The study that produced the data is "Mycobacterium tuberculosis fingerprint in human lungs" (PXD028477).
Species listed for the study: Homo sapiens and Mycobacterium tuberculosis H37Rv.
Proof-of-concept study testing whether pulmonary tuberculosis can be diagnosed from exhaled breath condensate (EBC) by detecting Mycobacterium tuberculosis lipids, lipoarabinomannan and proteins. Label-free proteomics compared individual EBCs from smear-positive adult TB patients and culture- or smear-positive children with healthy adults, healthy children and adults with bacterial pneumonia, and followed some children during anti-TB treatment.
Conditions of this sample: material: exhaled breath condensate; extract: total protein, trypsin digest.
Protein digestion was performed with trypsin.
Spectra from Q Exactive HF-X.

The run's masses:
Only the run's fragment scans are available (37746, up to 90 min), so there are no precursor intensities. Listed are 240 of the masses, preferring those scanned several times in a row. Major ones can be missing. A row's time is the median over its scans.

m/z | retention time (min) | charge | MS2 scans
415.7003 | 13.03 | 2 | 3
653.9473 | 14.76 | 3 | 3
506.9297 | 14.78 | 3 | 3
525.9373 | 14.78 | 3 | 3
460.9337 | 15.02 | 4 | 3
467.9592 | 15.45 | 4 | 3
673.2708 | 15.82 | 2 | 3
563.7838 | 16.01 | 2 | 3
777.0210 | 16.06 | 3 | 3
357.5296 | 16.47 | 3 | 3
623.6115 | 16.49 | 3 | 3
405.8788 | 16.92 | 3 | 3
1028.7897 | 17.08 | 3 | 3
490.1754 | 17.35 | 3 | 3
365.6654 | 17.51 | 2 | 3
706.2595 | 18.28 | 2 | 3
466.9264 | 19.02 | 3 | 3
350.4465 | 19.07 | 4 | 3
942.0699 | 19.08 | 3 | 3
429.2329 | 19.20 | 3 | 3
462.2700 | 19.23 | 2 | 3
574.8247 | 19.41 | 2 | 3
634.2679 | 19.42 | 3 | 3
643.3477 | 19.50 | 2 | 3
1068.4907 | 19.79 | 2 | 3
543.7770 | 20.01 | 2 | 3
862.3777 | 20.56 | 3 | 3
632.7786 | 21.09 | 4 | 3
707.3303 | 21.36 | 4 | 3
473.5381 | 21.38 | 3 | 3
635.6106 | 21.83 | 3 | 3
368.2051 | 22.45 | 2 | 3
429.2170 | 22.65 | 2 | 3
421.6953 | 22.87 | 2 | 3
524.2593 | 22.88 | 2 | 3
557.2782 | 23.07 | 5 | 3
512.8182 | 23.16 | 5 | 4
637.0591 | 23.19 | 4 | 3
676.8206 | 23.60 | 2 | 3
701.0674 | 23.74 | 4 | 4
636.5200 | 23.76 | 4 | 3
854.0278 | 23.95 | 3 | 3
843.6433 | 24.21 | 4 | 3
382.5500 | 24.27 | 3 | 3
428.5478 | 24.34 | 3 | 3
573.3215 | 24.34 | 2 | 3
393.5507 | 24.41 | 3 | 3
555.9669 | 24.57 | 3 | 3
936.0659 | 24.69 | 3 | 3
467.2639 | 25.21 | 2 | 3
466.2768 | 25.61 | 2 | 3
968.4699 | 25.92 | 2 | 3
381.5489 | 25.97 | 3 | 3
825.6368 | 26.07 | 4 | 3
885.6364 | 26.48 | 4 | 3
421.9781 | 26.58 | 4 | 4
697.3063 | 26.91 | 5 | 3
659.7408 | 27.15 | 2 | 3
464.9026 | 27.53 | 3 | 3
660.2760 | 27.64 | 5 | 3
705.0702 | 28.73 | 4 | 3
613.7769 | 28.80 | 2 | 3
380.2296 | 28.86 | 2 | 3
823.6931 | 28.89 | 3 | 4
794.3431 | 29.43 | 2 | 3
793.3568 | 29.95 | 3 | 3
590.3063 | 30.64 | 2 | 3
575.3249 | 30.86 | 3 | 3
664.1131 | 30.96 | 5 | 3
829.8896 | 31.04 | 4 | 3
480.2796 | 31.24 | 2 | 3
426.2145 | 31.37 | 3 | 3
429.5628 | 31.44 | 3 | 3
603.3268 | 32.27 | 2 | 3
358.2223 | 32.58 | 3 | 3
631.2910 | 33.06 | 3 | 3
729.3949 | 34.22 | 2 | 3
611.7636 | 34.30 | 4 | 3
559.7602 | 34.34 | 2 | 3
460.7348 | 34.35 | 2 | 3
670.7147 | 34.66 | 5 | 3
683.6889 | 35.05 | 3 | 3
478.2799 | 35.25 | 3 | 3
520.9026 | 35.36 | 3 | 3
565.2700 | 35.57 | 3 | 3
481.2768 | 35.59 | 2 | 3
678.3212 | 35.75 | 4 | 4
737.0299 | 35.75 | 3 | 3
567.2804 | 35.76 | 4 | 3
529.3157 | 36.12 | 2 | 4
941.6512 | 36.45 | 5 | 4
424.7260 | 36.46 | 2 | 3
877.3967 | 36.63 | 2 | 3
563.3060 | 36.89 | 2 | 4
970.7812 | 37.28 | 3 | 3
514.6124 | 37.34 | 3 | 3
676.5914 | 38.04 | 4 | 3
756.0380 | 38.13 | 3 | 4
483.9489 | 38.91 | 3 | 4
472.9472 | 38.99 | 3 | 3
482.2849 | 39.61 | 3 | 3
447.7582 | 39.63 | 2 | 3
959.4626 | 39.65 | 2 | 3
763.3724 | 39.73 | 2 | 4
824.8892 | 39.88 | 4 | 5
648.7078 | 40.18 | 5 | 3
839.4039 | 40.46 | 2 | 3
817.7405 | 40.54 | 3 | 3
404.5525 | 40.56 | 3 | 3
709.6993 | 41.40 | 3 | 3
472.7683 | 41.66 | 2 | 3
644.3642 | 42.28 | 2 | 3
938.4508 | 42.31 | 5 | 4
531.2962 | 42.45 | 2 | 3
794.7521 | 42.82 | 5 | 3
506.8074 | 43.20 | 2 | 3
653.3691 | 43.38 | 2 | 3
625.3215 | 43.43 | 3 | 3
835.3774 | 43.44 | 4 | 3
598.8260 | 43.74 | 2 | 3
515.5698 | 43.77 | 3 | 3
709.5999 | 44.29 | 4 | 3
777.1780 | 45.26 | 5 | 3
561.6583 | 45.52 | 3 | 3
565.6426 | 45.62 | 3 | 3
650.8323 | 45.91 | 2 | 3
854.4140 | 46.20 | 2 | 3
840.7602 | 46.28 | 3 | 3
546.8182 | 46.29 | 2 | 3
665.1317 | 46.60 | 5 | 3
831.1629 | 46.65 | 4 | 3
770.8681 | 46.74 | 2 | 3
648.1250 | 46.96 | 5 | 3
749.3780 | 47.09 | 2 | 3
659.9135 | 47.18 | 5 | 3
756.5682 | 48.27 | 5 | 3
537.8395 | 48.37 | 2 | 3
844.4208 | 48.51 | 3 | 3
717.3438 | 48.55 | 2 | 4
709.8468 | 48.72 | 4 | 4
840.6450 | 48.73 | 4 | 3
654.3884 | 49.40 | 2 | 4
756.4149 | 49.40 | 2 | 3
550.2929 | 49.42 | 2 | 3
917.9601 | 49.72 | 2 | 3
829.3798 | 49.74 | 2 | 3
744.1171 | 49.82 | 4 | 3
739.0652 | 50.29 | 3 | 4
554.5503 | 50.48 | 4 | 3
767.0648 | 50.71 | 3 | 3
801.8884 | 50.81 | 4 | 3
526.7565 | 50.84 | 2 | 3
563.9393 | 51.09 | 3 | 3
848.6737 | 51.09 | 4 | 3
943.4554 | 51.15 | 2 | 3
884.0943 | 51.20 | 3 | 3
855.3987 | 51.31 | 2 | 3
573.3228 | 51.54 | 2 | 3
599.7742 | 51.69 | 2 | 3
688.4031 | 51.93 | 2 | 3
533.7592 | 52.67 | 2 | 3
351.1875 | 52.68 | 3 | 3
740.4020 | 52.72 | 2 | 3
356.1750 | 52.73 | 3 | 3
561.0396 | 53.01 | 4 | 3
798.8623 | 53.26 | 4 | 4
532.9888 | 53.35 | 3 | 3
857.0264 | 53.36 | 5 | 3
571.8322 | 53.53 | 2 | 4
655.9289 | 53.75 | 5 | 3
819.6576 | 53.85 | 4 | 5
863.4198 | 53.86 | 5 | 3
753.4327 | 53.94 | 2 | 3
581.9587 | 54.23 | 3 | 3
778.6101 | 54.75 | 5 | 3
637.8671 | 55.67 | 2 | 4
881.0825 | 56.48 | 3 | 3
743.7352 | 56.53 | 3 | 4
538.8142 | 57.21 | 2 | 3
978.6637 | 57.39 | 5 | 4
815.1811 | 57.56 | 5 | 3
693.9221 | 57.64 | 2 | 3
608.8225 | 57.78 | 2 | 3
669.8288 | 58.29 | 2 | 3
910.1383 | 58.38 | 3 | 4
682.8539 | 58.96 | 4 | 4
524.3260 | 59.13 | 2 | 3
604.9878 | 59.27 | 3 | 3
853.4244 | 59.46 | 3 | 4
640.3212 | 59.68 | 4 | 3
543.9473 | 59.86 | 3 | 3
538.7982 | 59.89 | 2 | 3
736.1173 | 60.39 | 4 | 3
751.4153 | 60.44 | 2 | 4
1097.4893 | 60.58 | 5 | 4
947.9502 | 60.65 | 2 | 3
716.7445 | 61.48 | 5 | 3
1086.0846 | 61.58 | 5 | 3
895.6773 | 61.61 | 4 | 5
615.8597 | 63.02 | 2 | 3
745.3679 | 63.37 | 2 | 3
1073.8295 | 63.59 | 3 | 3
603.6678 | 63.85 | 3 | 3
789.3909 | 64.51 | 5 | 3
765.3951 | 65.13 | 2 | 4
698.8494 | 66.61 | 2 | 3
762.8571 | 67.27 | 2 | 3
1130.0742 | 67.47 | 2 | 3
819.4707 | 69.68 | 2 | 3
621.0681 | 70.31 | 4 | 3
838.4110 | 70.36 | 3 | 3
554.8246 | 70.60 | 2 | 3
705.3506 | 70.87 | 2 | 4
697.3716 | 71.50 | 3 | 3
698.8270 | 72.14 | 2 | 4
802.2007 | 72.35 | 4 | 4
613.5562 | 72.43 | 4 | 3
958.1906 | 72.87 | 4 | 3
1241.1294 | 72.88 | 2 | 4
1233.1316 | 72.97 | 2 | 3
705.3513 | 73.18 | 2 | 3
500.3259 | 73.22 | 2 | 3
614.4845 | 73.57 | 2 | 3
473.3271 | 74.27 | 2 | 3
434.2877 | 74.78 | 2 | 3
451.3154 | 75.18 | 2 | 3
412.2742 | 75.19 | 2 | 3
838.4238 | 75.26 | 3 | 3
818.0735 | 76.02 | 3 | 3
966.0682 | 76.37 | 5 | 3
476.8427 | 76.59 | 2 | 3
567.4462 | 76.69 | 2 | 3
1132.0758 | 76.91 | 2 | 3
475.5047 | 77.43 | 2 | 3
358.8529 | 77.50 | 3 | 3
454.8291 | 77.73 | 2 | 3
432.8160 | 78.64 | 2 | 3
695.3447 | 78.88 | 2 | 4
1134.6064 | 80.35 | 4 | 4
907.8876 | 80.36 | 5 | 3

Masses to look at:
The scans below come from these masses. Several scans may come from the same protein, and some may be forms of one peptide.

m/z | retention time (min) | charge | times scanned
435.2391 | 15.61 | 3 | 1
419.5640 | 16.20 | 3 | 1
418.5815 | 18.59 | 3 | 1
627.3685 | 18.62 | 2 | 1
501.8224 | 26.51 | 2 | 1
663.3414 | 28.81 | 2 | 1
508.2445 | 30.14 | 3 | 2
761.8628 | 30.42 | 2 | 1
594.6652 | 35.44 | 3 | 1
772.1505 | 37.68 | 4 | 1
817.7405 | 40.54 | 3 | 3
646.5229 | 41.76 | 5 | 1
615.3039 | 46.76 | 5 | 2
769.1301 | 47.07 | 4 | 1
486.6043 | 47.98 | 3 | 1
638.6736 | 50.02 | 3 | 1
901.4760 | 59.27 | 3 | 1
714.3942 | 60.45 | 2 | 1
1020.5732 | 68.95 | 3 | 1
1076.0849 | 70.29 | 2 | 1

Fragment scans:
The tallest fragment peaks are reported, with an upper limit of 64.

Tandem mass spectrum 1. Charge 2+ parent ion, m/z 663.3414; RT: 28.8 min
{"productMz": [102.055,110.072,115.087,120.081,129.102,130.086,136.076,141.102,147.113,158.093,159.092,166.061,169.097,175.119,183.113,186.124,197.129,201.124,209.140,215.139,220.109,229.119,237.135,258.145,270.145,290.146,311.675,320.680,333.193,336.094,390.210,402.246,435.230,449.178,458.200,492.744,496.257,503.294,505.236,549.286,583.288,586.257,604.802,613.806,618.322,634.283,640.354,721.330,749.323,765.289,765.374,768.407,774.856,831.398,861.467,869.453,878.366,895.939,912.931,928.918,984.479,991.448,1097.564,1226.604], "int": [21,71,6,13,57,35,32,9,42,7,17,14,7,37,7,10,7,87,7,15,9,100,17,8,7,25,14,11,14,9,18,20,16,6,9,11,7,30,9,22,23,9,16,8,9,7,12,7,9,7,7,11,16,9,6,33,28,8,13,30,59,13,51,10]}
Interpreted peaks: 102.055 -> E immonium, 129.102 -> y1-H2O, 130.086 -> y1-NH3, 136.076 -> Y immonium, 147.113 -> y1, 159.092 -> W immonium, 201.124 -> a2, 229.119 -> b2, 333.193 -> y2, 435.230 -> y6^2+, 492.744 -> y7^2+, 496.257 -> y3, 549.286 -> y8^2+, 583.288 -> y4, 604.802 -> y9-H2O^2+, 613.806 -> y9^2+, 768.407 -> y5, 869.453 -> y6, 984.479 -> y7, 1097.564 -> y8, 1226.604 -> y9
Putative IDs:
  VEIDTK(+57.02)SYWK (prob. 70%)
  VELDTK(+57.02)SYWK (prob. 5%)
Mass alone cannot separate the I and L versions.

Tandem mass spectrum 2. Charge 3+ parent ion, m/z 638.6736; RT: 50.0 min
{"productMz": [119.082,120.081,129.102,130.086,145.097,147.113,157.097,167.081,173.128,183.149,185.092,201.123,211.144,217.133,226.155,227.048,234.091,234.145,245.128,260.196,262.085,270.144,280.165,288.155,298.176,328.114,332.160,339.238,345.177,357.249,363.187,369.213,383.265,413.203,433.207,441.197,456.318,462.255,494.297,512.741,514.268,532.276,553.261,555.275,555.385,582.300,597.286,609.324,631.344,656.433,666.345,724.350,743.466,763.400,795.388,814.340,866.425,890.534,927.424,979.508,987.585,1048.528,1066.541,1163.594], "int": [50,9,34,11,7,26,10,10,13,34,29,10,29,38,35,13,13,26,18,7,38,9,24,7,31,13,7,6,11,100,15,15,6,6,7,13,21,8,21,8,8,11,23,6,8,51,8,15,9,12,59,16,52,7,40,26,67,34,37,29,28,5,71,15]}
Interpreted peaks: 120.081 -> F immonium, 129.102 -> y1-H2O, 130.086 -> y1-NH3, 147.113 -> y1, 234.091 -> a2, 260.196 -> y2, 262.085 -> b2, 270.144 -> internal-STV-H2O, 288.155 -> internal-STV, 328.114 -> internal-PDD, 332.160 -> internal-PFS, 339.238 -> y3-H2O, 357.249 -> y3, 433.207 -> internal-PFST, 441.197 -> internal-PDDL, 456.318 -> y4, 494.297 -> y9^2+, 512.741 -> b9^2+, 532.276 -> internal-PFSTV, 553.261 -> internal-PKPDD, 555.385 -> y5, 631.344 -> internal-PFSTVV, 656.433 -> y6, 666.345 -> internal-PKPDDL, 743.466 -> y7, 814.340 -> b7, 890.534 -> y8, 927.424 -> b8, 987.585 -> y9
Putative IDs:
  TC(+57.02)PKPDDLPFSTVVPLK (prob. 99%)

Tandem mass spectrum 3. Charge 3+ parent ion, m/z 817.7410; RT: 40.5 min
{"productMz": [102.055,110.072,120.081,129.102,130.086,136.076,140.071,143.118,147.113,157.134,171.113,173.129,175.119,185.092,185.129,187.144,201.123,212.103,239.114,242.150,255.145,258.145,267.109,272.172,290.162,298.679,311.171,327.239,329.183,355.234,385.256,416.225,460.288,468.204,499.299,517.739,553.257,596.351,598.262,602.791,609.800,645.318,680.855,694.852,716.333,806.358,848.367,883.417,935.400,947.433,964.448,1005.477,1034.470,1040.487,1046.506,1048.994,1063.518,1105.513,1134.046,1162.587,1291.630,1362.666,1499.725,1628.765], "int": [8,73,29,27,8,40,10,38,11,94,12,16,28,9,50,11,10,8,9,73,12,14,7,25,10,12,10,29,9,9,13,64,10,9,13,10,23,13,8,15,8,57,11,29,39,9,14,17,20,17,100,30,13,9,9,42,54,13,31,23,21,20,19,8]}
Interpreted peaks: 102.055 -> E immonium, 110.072 -> H immonium, 120.081 -> F immonium, 143.118 -> internal-LG-CO, 157.134 -> a2, 171.113 -> internal-LG, 173.129 -> internal-IS-CO, 175.119 -> y1, 185.092 -> internal-SP, 185.129 -> b2, 201.123 -> internal-IS, 239.114 -> internal-HE-CO, 242.150 -> b3, 255.145 -> y2-NH3, 258.145 -> internal-GIS, 267.109 -> internal-HE, 272.172 -> y2, 327.239 -> a4, 355.234 -> b4, 416.225 -> y4, 645.318 -> b12^2+, 694.852 -> b13^2+, 716.333 -> y7, 883.417 -> y16^2+, 964.448 -> y9, 1005.477 -> y18^2+, 1040.487 -> y19-NH3^2+, 1048.994 -> y19^2+, 1063.518 -> y10, 1134.046 -> y21^2+, 1162.587 -> y11, 1291.630 -> y12, 1362.666 -> y13, 1499.725 -> y14, 1628.765 -> y15
Putative IDs:
  ALGISPFHEHAEVVFTANDSGPR (prob. 99%)

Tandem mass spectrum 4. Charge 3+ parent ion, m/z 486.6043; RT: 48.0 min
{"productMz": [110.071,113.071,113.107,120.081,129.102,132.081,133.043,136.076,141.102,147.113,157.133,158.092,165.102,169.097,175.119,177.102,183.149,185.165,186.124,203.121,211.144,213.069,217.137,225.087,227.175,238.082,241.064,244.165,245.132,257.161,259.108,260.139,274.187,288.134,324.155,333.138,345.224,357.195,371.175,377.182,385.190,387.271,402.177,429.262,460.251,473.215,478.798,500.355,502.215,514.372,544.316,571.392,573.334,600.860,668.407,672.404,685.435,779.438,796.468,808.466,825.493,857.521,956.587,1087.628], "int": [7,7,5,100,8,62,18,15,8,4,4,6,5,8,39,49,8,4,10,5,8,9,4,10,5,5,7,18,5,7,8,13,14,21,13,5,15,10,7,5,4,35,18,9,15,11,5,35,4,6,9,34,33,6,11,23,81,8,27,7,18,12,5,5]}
Interpreted peaks: 133.043 -> a1, 158.092 -> y1-NH3, 175.119 -> y1, 257.161 -> y2-NH3, 274.187 -> y2, 345.224 -> y3, 371.175 -> b3, 385.190 -> b6-NH3^2+, 429.262 -> y7^2+, 460.251 -> y4, 478.798 -> y8^2+, 502.215 -> b4, 544.316 -> y9^2+, 573.334 -> y5, 600.860 -> y10^2+, 672.404 -> y6, 857.521 -> y7, 956.587 -> y8, 1087.628 -> y9
Putative IDs:
  C(+57.02)PLMVK(+57.02)VLDAVR (prob. 90%)

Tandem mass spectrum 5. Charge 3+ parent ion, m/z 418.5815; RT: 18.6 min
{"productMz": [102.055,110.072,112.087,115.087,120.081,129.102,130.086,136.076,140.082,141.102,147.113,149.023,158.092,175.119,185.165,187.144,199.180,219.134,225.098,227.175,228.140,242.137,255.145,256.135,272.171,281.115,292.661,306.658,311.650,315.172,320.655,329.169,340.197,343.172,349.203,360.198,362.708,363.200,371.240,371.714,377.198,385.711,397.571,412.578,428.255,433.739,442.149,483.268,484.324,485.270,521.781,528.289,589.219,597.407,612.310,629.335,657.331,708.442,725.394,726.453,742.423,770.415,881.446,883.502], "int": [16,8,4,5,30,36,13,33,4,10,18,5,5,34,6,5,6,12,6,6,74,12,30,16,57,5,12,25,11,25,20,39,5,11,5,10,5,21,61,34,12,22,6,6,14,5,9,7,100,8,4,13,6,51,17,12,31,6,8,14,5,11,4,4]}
Interpreted peaks: 102.055 -> E immonium, 112.087 -> R-NH3 immonium, 158.092 -> y1-NH3, 175.119 -> y1, 199.180 -> internal-LL-CO, 227.175 -> internal-LL, 255.145 -> y2-NH3, 256.135 -> b4-NH3^2+, 272.171 -> y2, 320.655 -> b5-NH3^2+, 329.169 -> b5^2+, 343.172 -> b3, 371.240 -> y3, 377.198 -> b6-NH3^2+, 385.711 -> b6^2+, 412.578 -> parent-H2O^3+, 433.739 -> b7-NH3^2+, 484.324 -> y4, 528.289 -> b4, 597.407 -> y5, 629.335 -> a5, 657.331 -> b5, 708.442 -> y6-H2O, 726.453 -> y6, 742.423 -> a6, 770.415 -> b6, 883.502 -> b7
Putative IDs:
  RGEK(+57.02)ELLVPR (prob. 75%)

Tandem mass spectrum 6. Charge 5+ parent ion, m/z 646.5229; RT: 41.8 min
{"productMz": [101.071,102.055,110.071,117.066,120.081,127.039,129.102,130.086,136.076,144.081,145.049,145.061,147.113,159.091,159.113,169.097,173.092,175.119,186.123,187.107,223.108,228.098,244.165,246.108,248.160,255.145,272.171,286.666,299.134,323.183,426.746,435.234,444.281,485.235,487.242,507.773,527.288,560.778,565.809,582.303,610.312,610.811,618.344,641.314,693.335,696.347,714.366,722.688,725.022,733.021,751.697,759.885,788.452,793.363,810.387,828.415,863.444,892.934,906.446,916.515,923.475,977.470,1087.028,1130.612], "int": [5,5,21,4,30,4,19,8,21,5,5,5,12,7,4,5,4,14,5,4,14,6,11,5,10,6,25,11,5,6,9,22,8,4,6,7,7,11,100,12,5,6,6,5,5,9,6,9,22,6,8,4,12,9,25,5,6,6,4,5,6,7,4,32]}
Interpreted peaks: 102.055 -> E immonium, 110.071 -> H immonium, 120.081 -> F immonium, 136.076 -> Y immonium, 159.091 -> W immonium, 175.119 -> y1, 223.108 -> a2, 286.666 -> y5^2+, 487.242 -> y9^2+, 560.778 -> y10^2+, 610.312 -> y11^2+, 610.811 -> y11^2+ isotope, 641.314 -> y17^3+, 693.335 -> b5, 722.688 -> y19^3+, 751.697 -> y20^3+, 759.885 -> y14^2+, 828.415 -> y15^2+, 863.444 -> b7, 892.934 -> y16^2+
Putative IDs:
  SYWK(+57.02)ALGISPFHEHAEVVFTANDSGPRR (prob. 65%)
  (+57.02)-SYWKALGISPFHEHAEVVFTANDSGPRR (prob. 25%)
These differ only in where the modification sits.

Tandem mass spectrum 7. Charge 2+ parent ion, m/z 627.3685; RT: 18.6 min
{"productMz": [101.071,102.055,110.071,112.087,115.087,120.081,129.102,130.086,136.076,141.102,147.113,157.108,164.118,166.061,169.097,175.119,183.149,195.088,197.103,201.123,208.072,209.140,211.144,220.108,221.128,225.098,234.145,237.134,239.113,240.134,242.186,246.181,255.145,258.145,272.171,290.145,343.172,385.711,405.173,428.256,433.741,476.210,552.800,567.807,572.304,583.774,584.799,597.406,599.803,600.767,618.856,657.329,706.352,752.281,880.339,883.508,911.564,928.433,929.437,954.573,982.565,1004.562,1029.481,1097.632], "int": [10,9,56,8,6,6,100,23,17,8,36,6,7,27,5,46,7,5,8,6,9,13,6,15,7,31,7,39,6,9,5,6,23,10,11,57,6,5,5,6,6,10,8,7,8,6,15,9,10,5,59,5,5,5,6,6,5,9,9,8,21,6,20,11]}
Interpreted peaks: 102.055 -> E immonium, 112.087 -> R-NH3 immonium, 157.108 -> y1-H2O, 175.119 -> y1, 197.103 -> b2-NH3, 255.145 -> y2-NH3, 272.171 -> y2, 343.172 -> b3, 385.711 -> b6^2+, 433.741 -> b7-NH3^2+, 597.406 -> y5, 618.856 -> parent-NH3^2+, 657.329 -> b5, 883.508 -> b7, 911.564 -> y7, 954.573 -> a8, 982.565 -> b8, 1097.632 -> y9
Putative IDs:
  RGEK(+57.02)ELLVPR (prob. 70%)
  RGEKE(+57.02)LLVPR (prob. 5%)
These differ only in where the modification sits.

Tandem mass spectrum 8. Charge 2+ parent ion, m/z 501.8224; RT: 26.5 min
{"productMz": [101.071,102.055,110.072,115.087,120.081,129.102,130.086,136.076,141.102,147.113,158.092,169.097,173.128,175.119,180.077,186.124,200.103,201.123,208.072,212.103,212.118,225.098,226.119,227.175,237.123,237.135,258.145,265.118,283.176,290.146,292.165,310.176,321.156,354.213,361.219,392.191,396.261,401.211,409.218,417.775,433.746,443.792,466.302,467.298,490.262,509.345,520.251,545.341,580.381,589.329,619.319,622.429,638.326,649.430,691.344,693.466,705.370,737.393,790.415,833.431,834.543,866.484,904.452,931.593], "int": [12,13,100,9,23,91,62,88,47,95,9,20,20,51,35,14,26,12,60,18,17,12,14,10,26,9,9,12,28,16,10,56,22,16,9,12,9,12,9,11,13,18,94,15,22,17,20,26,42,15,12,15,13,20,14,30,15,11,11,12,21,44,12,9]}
Interpreted peaks: 129.102 -> y1-H2O, 130.086 -> y1-NH3, 136.076 -> Y immonium, 141.102 -> a2, 147.113 -> y1, 169.097 -> b2, 292.165 -> y2-H2O, 310.176 -> y2, 354.213 -> b3, 396.261 -> internal-PK(+57.02)L, 417.775 -> y6^2+, 466.302 -> y7^2+, 467.298 -> b4, 509.345 -> internal-PK(+57.02)LL, 580.381 -> b5, 622.429 -> internal-PK(+57.02)LLI, 649.430 -> y5, 693.466 -> b6, 834.543 -> y6, 931.593 -> y7
Putative IDs:
  APK(+57.02)LLIYK (prob. 90%)

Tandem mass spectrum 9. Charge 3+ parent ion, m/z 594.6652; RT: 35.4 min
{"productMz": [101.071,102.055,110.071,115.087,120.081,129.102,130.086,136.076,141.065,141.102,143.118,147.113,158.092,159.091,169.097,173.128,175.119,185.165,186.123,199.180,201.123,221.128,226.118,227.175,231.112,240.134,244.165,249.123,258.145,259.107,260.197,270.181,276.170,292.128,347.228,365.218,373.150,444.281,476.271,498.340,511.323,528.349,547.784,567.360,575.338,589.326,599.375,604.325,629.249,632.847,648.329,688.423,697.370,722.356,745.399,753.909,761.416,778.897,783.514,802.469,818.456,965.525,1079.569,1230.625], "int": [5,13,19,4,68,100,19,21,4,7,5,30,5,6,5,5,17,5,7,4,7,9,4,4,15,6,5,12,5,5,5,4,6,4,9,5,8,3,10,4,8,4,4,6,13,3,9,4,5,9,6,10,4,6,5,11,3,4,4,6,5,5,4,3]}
Interpreted peaks: 102.055 -> E immonium, 120.081 -> F immonium, 129.102 -> y1-H2O, 130.086 -> y1-NH3, 136.076 -> Y immonium, 147.113 -> y1, 173.128 -> internal-SL-CO, 186.123 -> b3-H2O^2+, 201.123 -> internal-SL, 260.197 -> y2, 276.170 -> b2, 347.228 -> y3, 476.271 -> y4, 547.784 -> b8^2+, 575.338 -> y5, 604.325 -> b9^2+, 632.847 -> y10^2+, 688.423 -> y6, 697.370 -> y11^2+, 745.399 -> y12-NH3^2+, 753.909 -> y12^2+, 802.469 -> y7, 965.525 -> y8, 1079.569 -> y9
Putative IDs:
  FKLEK(+57.02)NYNLVESLK (prob. 90%)

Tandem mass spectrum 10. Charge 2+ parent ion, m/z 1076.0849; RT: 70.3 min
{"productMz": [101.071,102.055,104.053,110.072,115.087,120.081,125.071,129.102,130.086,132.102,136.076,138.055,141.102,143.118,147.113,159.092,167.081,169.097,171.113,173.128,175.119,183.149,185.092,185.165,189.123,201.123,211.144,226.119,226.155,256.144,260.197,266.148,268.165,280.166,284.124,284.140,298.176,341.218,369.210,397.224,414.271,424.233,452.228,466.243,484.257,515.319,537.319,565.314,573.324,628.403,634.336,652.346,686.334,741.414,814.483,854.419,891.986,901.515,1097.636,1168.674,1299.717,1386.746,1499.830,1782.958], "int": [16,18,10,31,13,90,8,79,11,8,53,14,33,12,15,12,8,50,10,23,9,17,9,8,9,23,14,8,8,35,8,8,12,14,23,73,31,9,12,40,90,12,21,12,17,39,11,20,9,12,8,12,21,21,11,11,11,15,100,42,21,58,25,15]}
Interpreted peaks: 104.053 -> M immonium, 129.102 -> y1-H2O, 130.086 -> y1-NH3, 141.102 -> internal-PA-CO, 143.118 -> internal-GL-CO, 147.113 -> y1, 159.092 -> W immonium, 169.097 -> internal-PA, 171.113 -> internal-GL, 173.128 -> a2, 183.149 -> internal-LP-CO, 201.123 -> b2, 211.144 -> internal-LP, 256.144 -> internal-PW-CO, 260.197 -> y2, 266.148 -> internal-PAP, 268.165 -> internal-APV, 280.166 -> b3-H2O, 284.140 -> internal-PW, 298.176 -> b3, 341.218 -> a4, 369.210 -> b4, 397.224 -> internal-PWL, 414.271 -> y4, 452.228 -> internal-PAPW, 484.257 -> internal-PWLS, 515.319 -> y5, 565.314 -> internal-PAPWL, 628.403 -> y6, 634.336 -> b6-H2O, 652.346 -> b6, 686.334 -> internal-PWLSMA, 741.414 -> y14-H2O^2+, 814.483 -> y7, 891.986 -> y16^2+, 901.515 -> y8, 1097.636 -> y10, 1168.674 -> y11, 1299.717 -> y12, 1386.746 -> y13, 1499.830 -> y14, 1782.958 -> y16
Putative IDs:
  SLPAPWLSMAPVSWITPGLK (prob. 99%)

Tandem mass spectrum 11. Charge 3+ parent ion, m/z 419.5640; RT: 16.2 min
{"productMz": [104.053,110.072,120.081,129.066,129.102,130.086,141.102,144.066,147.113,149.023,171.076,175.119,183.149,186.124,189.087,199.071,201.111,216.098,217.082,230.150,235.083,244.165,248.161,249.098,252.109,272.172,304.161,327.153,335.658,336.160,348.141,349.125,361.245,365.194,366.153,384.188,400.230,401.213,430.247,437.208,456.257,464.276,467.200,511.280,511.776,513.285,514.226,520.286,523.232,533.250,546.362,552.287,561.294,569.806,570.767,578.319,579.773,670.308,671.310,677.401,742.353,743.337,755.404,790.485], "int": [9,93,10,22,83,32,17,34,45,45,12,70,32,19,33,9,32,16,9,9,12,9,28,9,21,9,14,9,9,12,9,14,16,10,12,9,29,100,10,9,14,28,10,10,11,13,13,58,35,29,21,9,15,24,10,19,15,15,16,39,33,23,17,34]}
Interpreted peaks: 104.053 -> M immonium, 110.072 -> H immonium, 129.102 -> y1-H2O, 130.086 -> y1-NH3, 147.113 -> y1, 199.071 -> b2-NH3, 216.098 -> b2, 230.150 -> y2-H2O, 248.161 -> y2, 361.245 -> y3, 365.194 -> internal-NHI, 366.153 -> internal-NNH, 430.247 -> internal-IMK(+57.02), 464.276 -> y7^2+, 467.200 -> b4, 546.362 -> y4, 569.806 -> y9-NH3^2+, 578.319 -> y9^2+, 677.401 -> y5, 790.485 -> y6
Putative IDs:
  TNNHIMK(+57.02)LTK (prob. 75%)

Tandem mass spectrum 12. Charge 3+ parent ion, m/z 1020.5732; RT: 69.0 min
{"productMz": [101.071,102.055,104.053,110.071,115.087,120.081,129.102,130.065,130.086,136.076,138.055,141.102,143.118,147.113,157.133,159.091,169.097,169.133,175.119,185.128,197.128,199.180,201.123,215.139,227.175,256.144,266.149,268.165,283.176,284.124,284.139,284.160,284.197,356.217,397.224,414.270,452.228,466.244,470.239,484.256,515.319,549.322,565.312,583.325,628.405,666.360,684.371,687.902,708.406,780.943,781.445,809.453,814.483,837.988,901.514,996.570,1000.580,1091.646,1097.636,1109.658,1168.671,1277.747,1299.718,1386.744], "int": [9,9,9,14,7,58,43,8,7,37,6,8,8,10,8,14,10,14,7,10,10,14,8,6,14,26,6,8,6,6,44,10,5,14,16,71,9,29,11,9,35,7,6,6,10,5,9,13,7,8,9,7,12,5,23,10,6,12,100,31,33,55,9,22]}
Against scan 10, this peptide measures about 908.54 Da heavier. Recurring here: scan 10's y5, y6, y7, y8, y10, y11, y12 and y13. Shifted by that mass: that scan's b2 to 1109.658 (b10 here), b4 to 1277.747 (b12 here).
Interpreted peaks: 102.055 -> E immonium, 104.053 -> M immonium, 129.102 -> y1-H2O, 130.086 -> y1-NH3, 141.102 -> internal-PA-CO, 147.113 -> y1, 159.091 -> W immonium, 169.097 -> internal-PA, 169.133 -> internal-PV-CO, 197.128 -> internal-PV, 199.180 -> a2, 201.123 -> internal-SL, 215.139 -> internal-LT, 227.175 -> b2, 256.144 -> internal-PW-CO, 266.149 -> internal-PAP, 268.165 -> internal-APV, 283.176 -> internal-PK(+57.02), 284.139 -> internal-PW, 284.160 -> internal-PVS, 356.217 -> b3, 397.224 -> internal-PWL, 414.270 -> y4, 452.228 -> internal-PAPW, 470.239 -> internal-PVSW, 484.256 -> internal-PWLS, 515.319 -> y5, 549.322 -> y10^2+, 565.312 -> internal-PAPWL, 583.325 -> internal-PVSWI, 628.405 -> y6, 684.371 -> internal-PVSWIT, 687.902 -> b13^2+, 780.943 -> b14^2+, 781.445 -> b14^2+ isotope, 814.483 -> y7, 901.514 -> y8, 996.570 -> b9, 1000.580 -> y9, 1091.646 -> b10-H2O, 1097.636 -> y10, 1109.658 -> b10, 1168.671 -> y11, 1277.747 -> b12, 1299.718 -> y12, 1386.744 -> y13
Putative IDs:
  LLELTGPK(+57.02)SLPAPWLSMAPVSWITPGLK (prob. 60%)

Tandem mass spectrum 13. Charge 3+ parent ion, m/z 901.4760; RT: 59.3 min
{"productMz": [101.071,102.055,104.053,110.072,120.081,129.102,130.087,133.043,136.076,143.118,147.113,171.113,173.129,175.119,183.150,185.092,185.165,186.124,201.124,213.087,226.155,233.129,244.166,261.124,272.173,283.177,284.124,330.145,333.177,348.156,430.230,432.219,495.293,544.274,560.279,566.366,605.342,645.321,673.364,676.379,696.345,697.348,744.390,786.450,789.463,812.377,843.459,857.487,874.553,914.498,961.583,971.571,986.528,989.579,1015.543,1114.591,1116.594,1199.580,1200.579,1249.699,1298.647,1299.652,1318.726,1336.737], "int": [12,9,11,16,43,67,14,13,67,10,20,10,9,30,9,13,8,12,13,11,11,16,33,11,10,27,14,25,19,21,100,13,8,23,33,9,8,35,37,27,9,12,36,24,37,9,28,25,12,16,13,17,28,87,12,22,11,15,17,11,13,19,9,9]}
Interpreted peaks: 102.055 -> E immonium, 136.076 -> Y immonium, 143.118 -> internal-AV-CO, 171.113 -> internal-AV, 173.129 -> internal-LS-CO, 185.092 -> internal-SP, 201.124 -> internal-LS, 233.129 -> internal-PY-CO, 261.124 -> internal-PY, 283.177 -> internal-PK(+57.02), 330.145 -> internal-SPY-H2O, 333.177 -> y2, 348.156 -> internal-SPY, 430.230 -> y3, 495.293 -> b9^2+, 544.274 -> y4, 605.342 -> b5, 645.321 -> y5, 676.379 -> b6, 744.390 -> y6, 789.463 -> b7, 843.459 -> y7, 914.498 -> y8, 961.583 -> a9, 971.571 -> b9-H2O, 989.579 -> b9, 1015.543 -> y9, 1116.594 -> y10, 1249.699 -> b11, 1318.726 -> b12-H2O, 1336.737 -> b12
Putative IDs:
  RYTIAALLSPYSYSTTAVVTNPK(+57.02)E (prob. 70%)

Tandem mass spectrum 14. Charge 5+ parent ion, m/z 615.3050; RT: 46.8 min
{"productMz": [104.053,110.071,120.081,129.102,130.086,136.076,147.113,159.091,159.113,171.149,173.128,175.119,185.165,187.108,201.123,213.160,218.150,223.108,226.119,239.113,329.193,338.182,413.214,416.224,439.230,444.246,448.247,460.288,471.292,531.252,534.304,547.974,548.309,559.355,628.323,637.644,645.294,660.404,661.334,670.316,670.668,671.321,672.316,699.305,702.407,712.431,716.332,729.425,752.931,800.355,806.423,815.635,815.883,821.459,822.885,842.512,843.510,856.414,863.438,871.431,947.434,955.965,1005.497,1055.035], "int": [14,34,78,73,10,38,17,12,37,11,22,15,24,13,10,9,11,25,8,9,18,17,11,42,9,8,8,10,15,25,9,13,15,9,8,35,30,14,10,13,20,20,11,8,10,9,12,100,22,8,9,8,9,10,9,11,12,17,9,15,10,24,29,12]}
Interpreted peaks: 110.071 -> H immonium, 120.081 -> F immonium, 136.076 -> Y immonium, 159.091 -> W immonium, 173.128 -> internal-IS-CO, 175.119 -> y1, 201.123 -> internal-IS, 223.108 -> a2, 329.193 -> y3, 416.224 -> y4, 531.252 -> y5, 637.644 -> b16^3+, 645.294 -> y6, 670.668 -> b17^3+, 699.305 -> y7-NH3, 716.332 -> y7, 800.355 -> y8-NH3, 806.423 -> b6, 863.438 -> b7, 955.965 -> b16^2+, 1005.497 -> b17^2+, 1055.035 -> b18^2+
Putative IDs:
  SYWK(+57.02)ALGISPFHEHAEVVFTANDSGPR (prob. 25%)
  (+57.02)-SYWKALGISPFHEHAEVVFTANDSGPR (prob. 10%)
These differ only in where the modification sits.

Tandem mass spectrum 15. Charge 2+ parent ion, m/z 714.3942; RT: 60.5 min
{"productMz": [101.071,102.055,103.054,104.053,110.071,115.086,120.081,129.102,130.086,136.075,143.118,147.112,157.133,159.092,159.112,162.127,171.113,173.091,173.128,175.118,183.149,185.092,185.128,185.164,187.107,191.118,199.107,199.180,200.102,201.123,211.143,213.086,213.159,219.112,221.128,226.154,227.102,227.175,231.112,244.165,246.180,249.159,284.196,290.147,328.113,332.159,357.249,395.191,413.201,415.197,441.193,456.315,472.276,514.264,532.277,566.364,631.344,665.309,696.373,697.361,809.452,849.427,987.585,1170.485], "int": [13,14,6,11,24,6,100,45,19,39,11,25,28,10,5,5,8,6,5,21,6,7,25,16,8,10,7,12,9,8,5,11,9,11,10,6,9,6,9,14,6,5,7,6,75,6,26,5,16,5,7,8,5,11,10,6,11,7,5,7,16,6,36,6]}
Relative to scan 2, this peptide measures about 486.23 Da lighter. The peaks in common include scan 2's y1, y3, y4 and y9. Moved by the same mass: scan 2's b7 to 328.113 (b3 here), b8 to 441.193 (b4 here).
Interpreted peaks: 120.081 -> F immonium, 129.102 -> y1-H2O, 130.086 -> y1-NH3, 147.112 -> y1, 185.092 -> a2, 213.086 -> b2, 328.113 -> b3, 332.159 -> internal-PFS, 357.249 -> y3, 413.201 -> a4, 441.193 -> b4, 456.315 -> y4, 532.277 -> internal-PFSTV, 631.344 -> internal-PFSTVV, 987.585 -> y9
Putative IDs:
  PDDLPFSTVVPLK (prob. 95%)

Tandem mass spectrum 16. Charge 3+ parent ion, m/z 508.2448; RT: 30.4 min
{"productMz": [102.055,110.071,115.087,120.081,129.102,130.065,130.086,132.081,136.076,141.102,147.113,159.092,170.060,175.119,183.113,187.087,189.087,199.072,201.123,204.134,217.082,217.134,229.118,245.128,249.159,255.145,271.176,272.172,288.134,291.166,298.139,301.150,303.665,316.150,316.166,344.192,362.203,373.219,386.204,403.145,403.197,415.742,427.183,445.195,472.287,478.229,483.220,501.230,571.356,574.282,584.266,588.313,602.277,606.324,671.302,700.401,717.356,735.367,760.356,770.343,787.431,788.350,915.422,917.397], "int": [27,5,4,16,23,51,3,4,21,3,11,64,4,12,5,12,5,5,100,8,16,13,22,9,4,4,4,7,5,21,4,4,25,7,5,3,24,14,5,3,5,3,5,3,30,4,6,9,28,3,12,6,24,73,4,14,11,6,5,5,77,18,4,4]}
Interpreted peaks: 102.055 -> E immonium, 120.081 -> F immonium, 129.102 -> y1-H2O, 130.086 -> y1-NH3, 147.113 -> y1, 159.092 -> W immonium, 183.113 -> b2-NH3, 204.134 -> y2, 271.176 -> b3, 291.166 -> y3, 303.665 -> y6^2+, 316.166 -> internal-PFA, 344.192 -> y4-H2O, 362.203 -> y4, 386.204 -> b4, 403.145 -> internal-ADDT, 403.197 -> internal-PFAS, 483.220 -> b5-H2O, 501.230 -> b5, 574.282 -> a6, 584.266 -> b6-H2O, 588.313 -> y6-H2O, 602.277 -> b6, 606.324 -> y6, 717.356 -> y7-H2O, 735.367 -> y7, 760.356 -> a7, 770.343 -> b7-H2O, 788.350 -> b7, 917.397 -> b8
Putative IDs:
  KAADDTWEPFASGK (prob. 99%)
Probably co-isolated: DISEVVTPR, charge 2, m/z 508.27; its peaks: 175.119 -> y1, 229.118 -> b2, 272.172 -> y2, 316.150 -> b3, 373.219 -> y3, 445.195 -> b4, 472.287 -> y4, 571.356 -> y5, 700.401 -> y6, 787.431 -> y7

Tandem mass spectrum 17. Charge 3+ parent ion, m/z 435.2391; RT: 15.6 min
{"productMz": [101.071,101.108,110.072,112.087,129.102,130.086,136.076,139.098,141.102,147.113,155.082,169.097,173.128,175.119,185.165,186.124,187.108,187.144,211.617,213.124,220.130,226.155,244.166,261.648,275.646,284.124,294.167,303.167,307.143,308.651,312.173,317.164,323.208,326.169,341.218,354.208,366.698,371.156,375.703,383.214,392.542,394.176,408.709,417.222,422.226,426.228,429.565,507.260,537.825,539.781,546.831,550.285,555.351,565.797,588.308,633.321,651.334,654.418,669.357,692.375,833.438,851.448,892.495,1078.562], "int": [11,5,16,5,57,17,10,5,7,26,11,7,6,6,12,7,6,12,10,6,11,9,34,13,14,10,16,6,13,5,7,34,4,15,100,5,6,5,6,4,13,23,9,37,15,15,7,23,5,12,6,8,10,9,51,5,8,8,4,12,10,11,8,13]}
Interpreted peaks: 101.108 -> a1, 129.102 -> y1-H2O, 130.086 -> y1-NH3, 147.113 -> y1, 226.155 -> b2, 284.124 -> internal-PGE, 307.143 -> y2, 371.156 -> internal-PGES, 392.542 -> y10^3+, 394.176 -> y3, 429.565 -> parent-NH3^3+, 507.260 -> y4, 539.781 -> y9^2+, 588.308 -> y10^2+, 669.357 -> internal-PGESLK(+57.02), 692.375 -> y5, 892.495 -> y7, 1078.562 -> y9
Putative IDs:
  KPGESLK(+57.02)ISC(+57.02)K (prob. 75%)

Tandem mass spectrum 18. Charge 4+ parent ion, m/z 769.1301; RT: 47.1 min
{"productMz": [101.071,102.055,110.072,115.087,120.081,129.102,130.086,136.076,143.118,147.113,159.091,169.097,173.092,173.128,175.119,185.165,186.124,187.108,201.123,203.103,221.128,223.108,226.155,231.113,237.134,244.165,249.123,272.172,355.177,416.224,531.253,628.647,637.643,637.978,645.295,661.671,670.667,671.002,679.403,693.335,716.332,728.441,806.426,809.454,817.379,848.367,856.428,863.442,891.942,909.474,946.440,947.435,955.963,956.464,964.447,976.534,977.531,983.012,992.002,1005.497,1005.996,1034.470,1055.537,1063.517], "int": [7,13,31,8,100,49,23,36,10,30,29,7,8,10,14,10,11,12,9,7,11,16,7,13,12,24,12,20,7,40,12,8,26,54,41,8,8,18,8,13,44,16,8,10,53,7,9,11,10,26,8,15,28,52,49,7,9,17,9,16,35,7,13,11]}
Interpreted peaks: 102.055 -> E immonium, 110.072 -> H immonium, 120.081 -> F immonium, 136.076 -> Y immonium, 159.091 -> W immonium, 173.092 -> internal-TA, 173.128 -> internal-IS-CO, 175.119 -> y1, 201.123 -> internal-IS, 221.128 -> internal-FT-CO, 223.108 -> a2, 231.113 -> internal-FT-H2O, 249.123 -> internal-FT, 272.172 -> y2, 416.224 -> y4, 531.253 -> y5, 637.978 -> b16^3+, 645.295 -> y6, 670.667 -> y18^3+, 671.002 -> b17^3+, 716.332 -> y7, 817.379 -> y8, 856.428 -> b14^2+, 891.942 -> b15^2+, 946.440 -> y9-H2O, 947.435 -> y9-NH3, 956.464 -> b16^2+, 964.447 -> y9, 1005.996 -> b17^2+, 1055.537 -> b18^2+, 1063.517 -> y10
Putative IDs:
  SYWK(+58.01)ALGISPFHEHAEVVFTANDSGPR (prob. 30%)

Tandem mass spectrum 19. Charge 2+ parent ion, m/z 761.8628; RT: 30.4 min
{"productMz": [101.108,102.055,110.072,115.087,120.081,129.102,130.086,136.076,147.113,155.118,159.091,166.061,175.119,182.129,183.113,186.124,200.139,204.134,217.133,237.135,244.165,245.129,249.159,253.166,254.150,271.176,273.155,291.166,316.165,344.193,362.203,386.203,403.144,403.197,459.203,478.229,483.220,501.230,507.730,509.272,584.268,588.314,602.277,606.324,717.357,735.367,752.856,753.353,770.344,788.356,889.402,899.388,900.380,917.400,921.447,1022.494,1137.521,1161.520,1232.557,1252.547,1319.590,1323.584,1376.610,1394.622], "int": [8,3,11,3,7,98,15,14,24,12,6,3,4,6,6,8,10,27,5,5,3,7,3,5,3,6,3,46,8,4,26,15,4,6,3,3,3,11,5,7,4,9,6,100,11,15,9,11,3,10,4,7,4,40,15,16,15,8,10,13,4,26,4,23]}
Same neutral mass as scan 16, at another charge and at about the same time. Shared peaks include that scan's b7, b8, y1, y2, y3, y4, y6 and y7.
Interpreted peaks: 101.108 -> a1, 102.055 -> E immonium, 120.081 -> F immonium, 129.102 -> y1-H2O, 130.086 -> y1-NH3, 147.113 -> y1, 159.091 -> W immonium, 182.129 -> b2-H2O, 183.113 -> b2-NH3, 186.124 -> y2-H2O, 200.139 -> b2, 204.134 -> y2, 217.133 -> internal-PF-CO, 245.129 -> internal-PF, 253.166 -> b3-H2O, 254.150 -> b3-NH3, 271.176 -> b3, 273.155 -> y3-H2O, 291.166 -> y3, 316.165 -> internal-PFA, 344.193 -> y4-H2O, 362.203 -> y4, 386.203 -> b4, 403.144 -> internal-ADDT, 403.197 -> internal-PFAS, 459.203 -> b8^2+, 483.220 -> b5-H2O, 501.230 -> b5, 507.730 -> b9^2+, 509.272 -> y5, 584.268 -> b6-H2O, 588.314 -> y6-H2O, 602.277 -> b6, 606.324 -> y6, 717.357 -> y7-H2O, 735.367 -> y7, 752.856 -> parent-H2O^2+, 753.353 -> parent-NH3^2+, 770.344 -> b7-H2O, 788.356 -> b7, 889.402 -> a8, 899.388 -> b8-H2O, 900.380 -> b8-NH3, 917.400 -> b8, 921.447 -> y8, 1022.494 -> y9, 1137.521 -> y10, 1161.520 -> b10, 1232.557 -> b11, 1252.547 -> y11, 1319.590 -> b12, 1323.584 -> y12, 1376.610 -> b13, 1394.622 -> y13
Putative IDs:
  KAADDTWEPFASGK (prob. 99%)

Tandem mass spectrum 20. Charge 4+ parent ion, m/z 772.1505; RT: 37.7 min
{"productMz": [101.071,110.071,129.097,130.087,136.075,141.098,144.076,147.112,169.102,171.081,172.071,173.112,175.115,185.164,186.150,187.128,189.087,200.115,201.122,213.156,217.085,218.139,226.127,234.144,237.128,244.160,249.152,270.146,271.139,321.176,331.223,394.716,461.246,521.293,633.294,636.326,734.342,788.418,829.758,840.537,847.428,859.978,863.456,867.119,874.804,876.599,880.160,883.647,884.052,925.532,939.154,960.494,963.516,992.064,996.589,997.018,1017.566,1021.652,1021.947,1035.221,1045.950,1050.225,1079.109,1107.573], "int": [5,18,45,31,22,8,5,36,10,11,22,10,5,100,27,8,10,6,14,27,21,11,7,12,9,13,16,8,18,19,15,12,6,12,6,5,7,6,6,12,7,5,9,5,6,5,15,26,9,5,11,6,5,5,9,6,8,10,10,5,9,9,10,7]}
Interpreted peaks: 101.071 -> Q immonium, 110.071 -> H immonium, 144.076 -> a2, 172.071 -> b2, 271.139 -> b3, 461.246 -> y4, 633.294 -> y6, 734.342 -> y7, 847.428 -> y8, 939.154 -> y25^3+, 963.516 -> y17^2+, 1107.573 -> y10
Putative IDs:
  NGVAQEPVHLDSPAIK(+57.02)HQFLLTGDTQGR (prob. 25%)
  NGVAQEPVHLDSPAIKH(+57.02)QFLLTGDTQGR (prob. 5%)
These differ only in where the modification sits.

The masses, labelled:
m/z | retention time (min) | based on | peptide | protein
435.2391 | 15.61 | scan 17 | KPGESLK(+57.02)ISC(+57.02)K (uncertain) | IGHV5-51, if the peptide is right
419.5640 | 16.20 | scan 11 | TNNHIMK(+57.02)LTK (uncertain) | SERPIND1, if the peptide is right
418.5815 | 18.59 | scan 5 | RGEK(+57.02)ELLVPR (uncertain) | A1BG, if the peptide is right
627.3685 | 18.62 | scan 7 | RGEK(+57.02)ELLVPR (uncertain) | A1BG, if the peptide is right
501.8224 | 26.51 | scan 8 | APK(+57.02)LLIYK | IGKV1-5
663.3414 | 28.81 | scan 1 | VEIDTK(+57.02)SYWK (uncertain) | TTR, if the peptide is right
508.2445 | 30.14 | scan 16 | KAADDTWEPFASGK | TTR
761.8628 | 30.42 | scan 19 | KAADDTWEPFASGK | TTR
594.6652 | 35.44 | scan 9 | FKLEK(+57.02)NYNLVESLK | SERPIND1
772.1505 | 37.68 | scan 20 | NGVAQEPVHLDSPAIK(+57.02)HQFLLTGDTQGR (only a guess) | A1BG, if the peptide is right
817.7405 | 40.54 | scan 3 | ALGISPFHEHAEVVFTANDSGPR | TTR
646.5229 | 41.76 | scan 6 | SYWK(+57.02)ALGISPFHEHAEVVFTANDSGPRR (site uncertain) | TTR
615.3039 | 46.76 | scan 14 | SYWK(+57.02)ALGISPFHEHAEVVFTANDSGPR (only a guess) | TTR, if the peptide is right
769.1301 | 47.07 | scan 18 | SYWK(+58.01)ALGISPFHEHAEVVFTANDSGPR (only a guess) | TTR, if the peptide is right
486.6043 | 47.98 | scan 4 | C(+57.02)PLMVK(+57.02)VLDAVR | TTR
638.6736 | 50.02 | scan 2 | TC(+57.02)PKPDDLPFSTVVPLK | APOH
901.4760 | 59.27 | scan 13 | RYTIAALLSPYSYSTTAVVTNPK(+57.02)E (uncertain) | TTR, if the peptide is right
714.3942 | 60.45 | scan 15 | PDDLPFSTVVPLK | APOH
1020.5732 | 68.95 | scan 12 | LLELTGPK(+57.02)SLPAPWLSMAPVSWITPGLK (uncertain) | A1BG, if the peptide is right
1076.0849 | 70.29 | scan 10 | SLPAPWLSMAPVSWITPGLK | A1BG

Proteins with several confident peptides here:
- Scans 2 and 15: 2 peptides of Beta-2-glycoprotein 1 (APOH, P02749). These scans cover residues 22-38 of its 345 residues.
- Scans 3, 4, 6, 16 and 19: 4 peptides of Transthyretin (TTR, P02766). These scans cover residues 30-41, 55-68 and 97-124 of its 147 residues. Scans 1, 13, 14 and 18 may belong here too.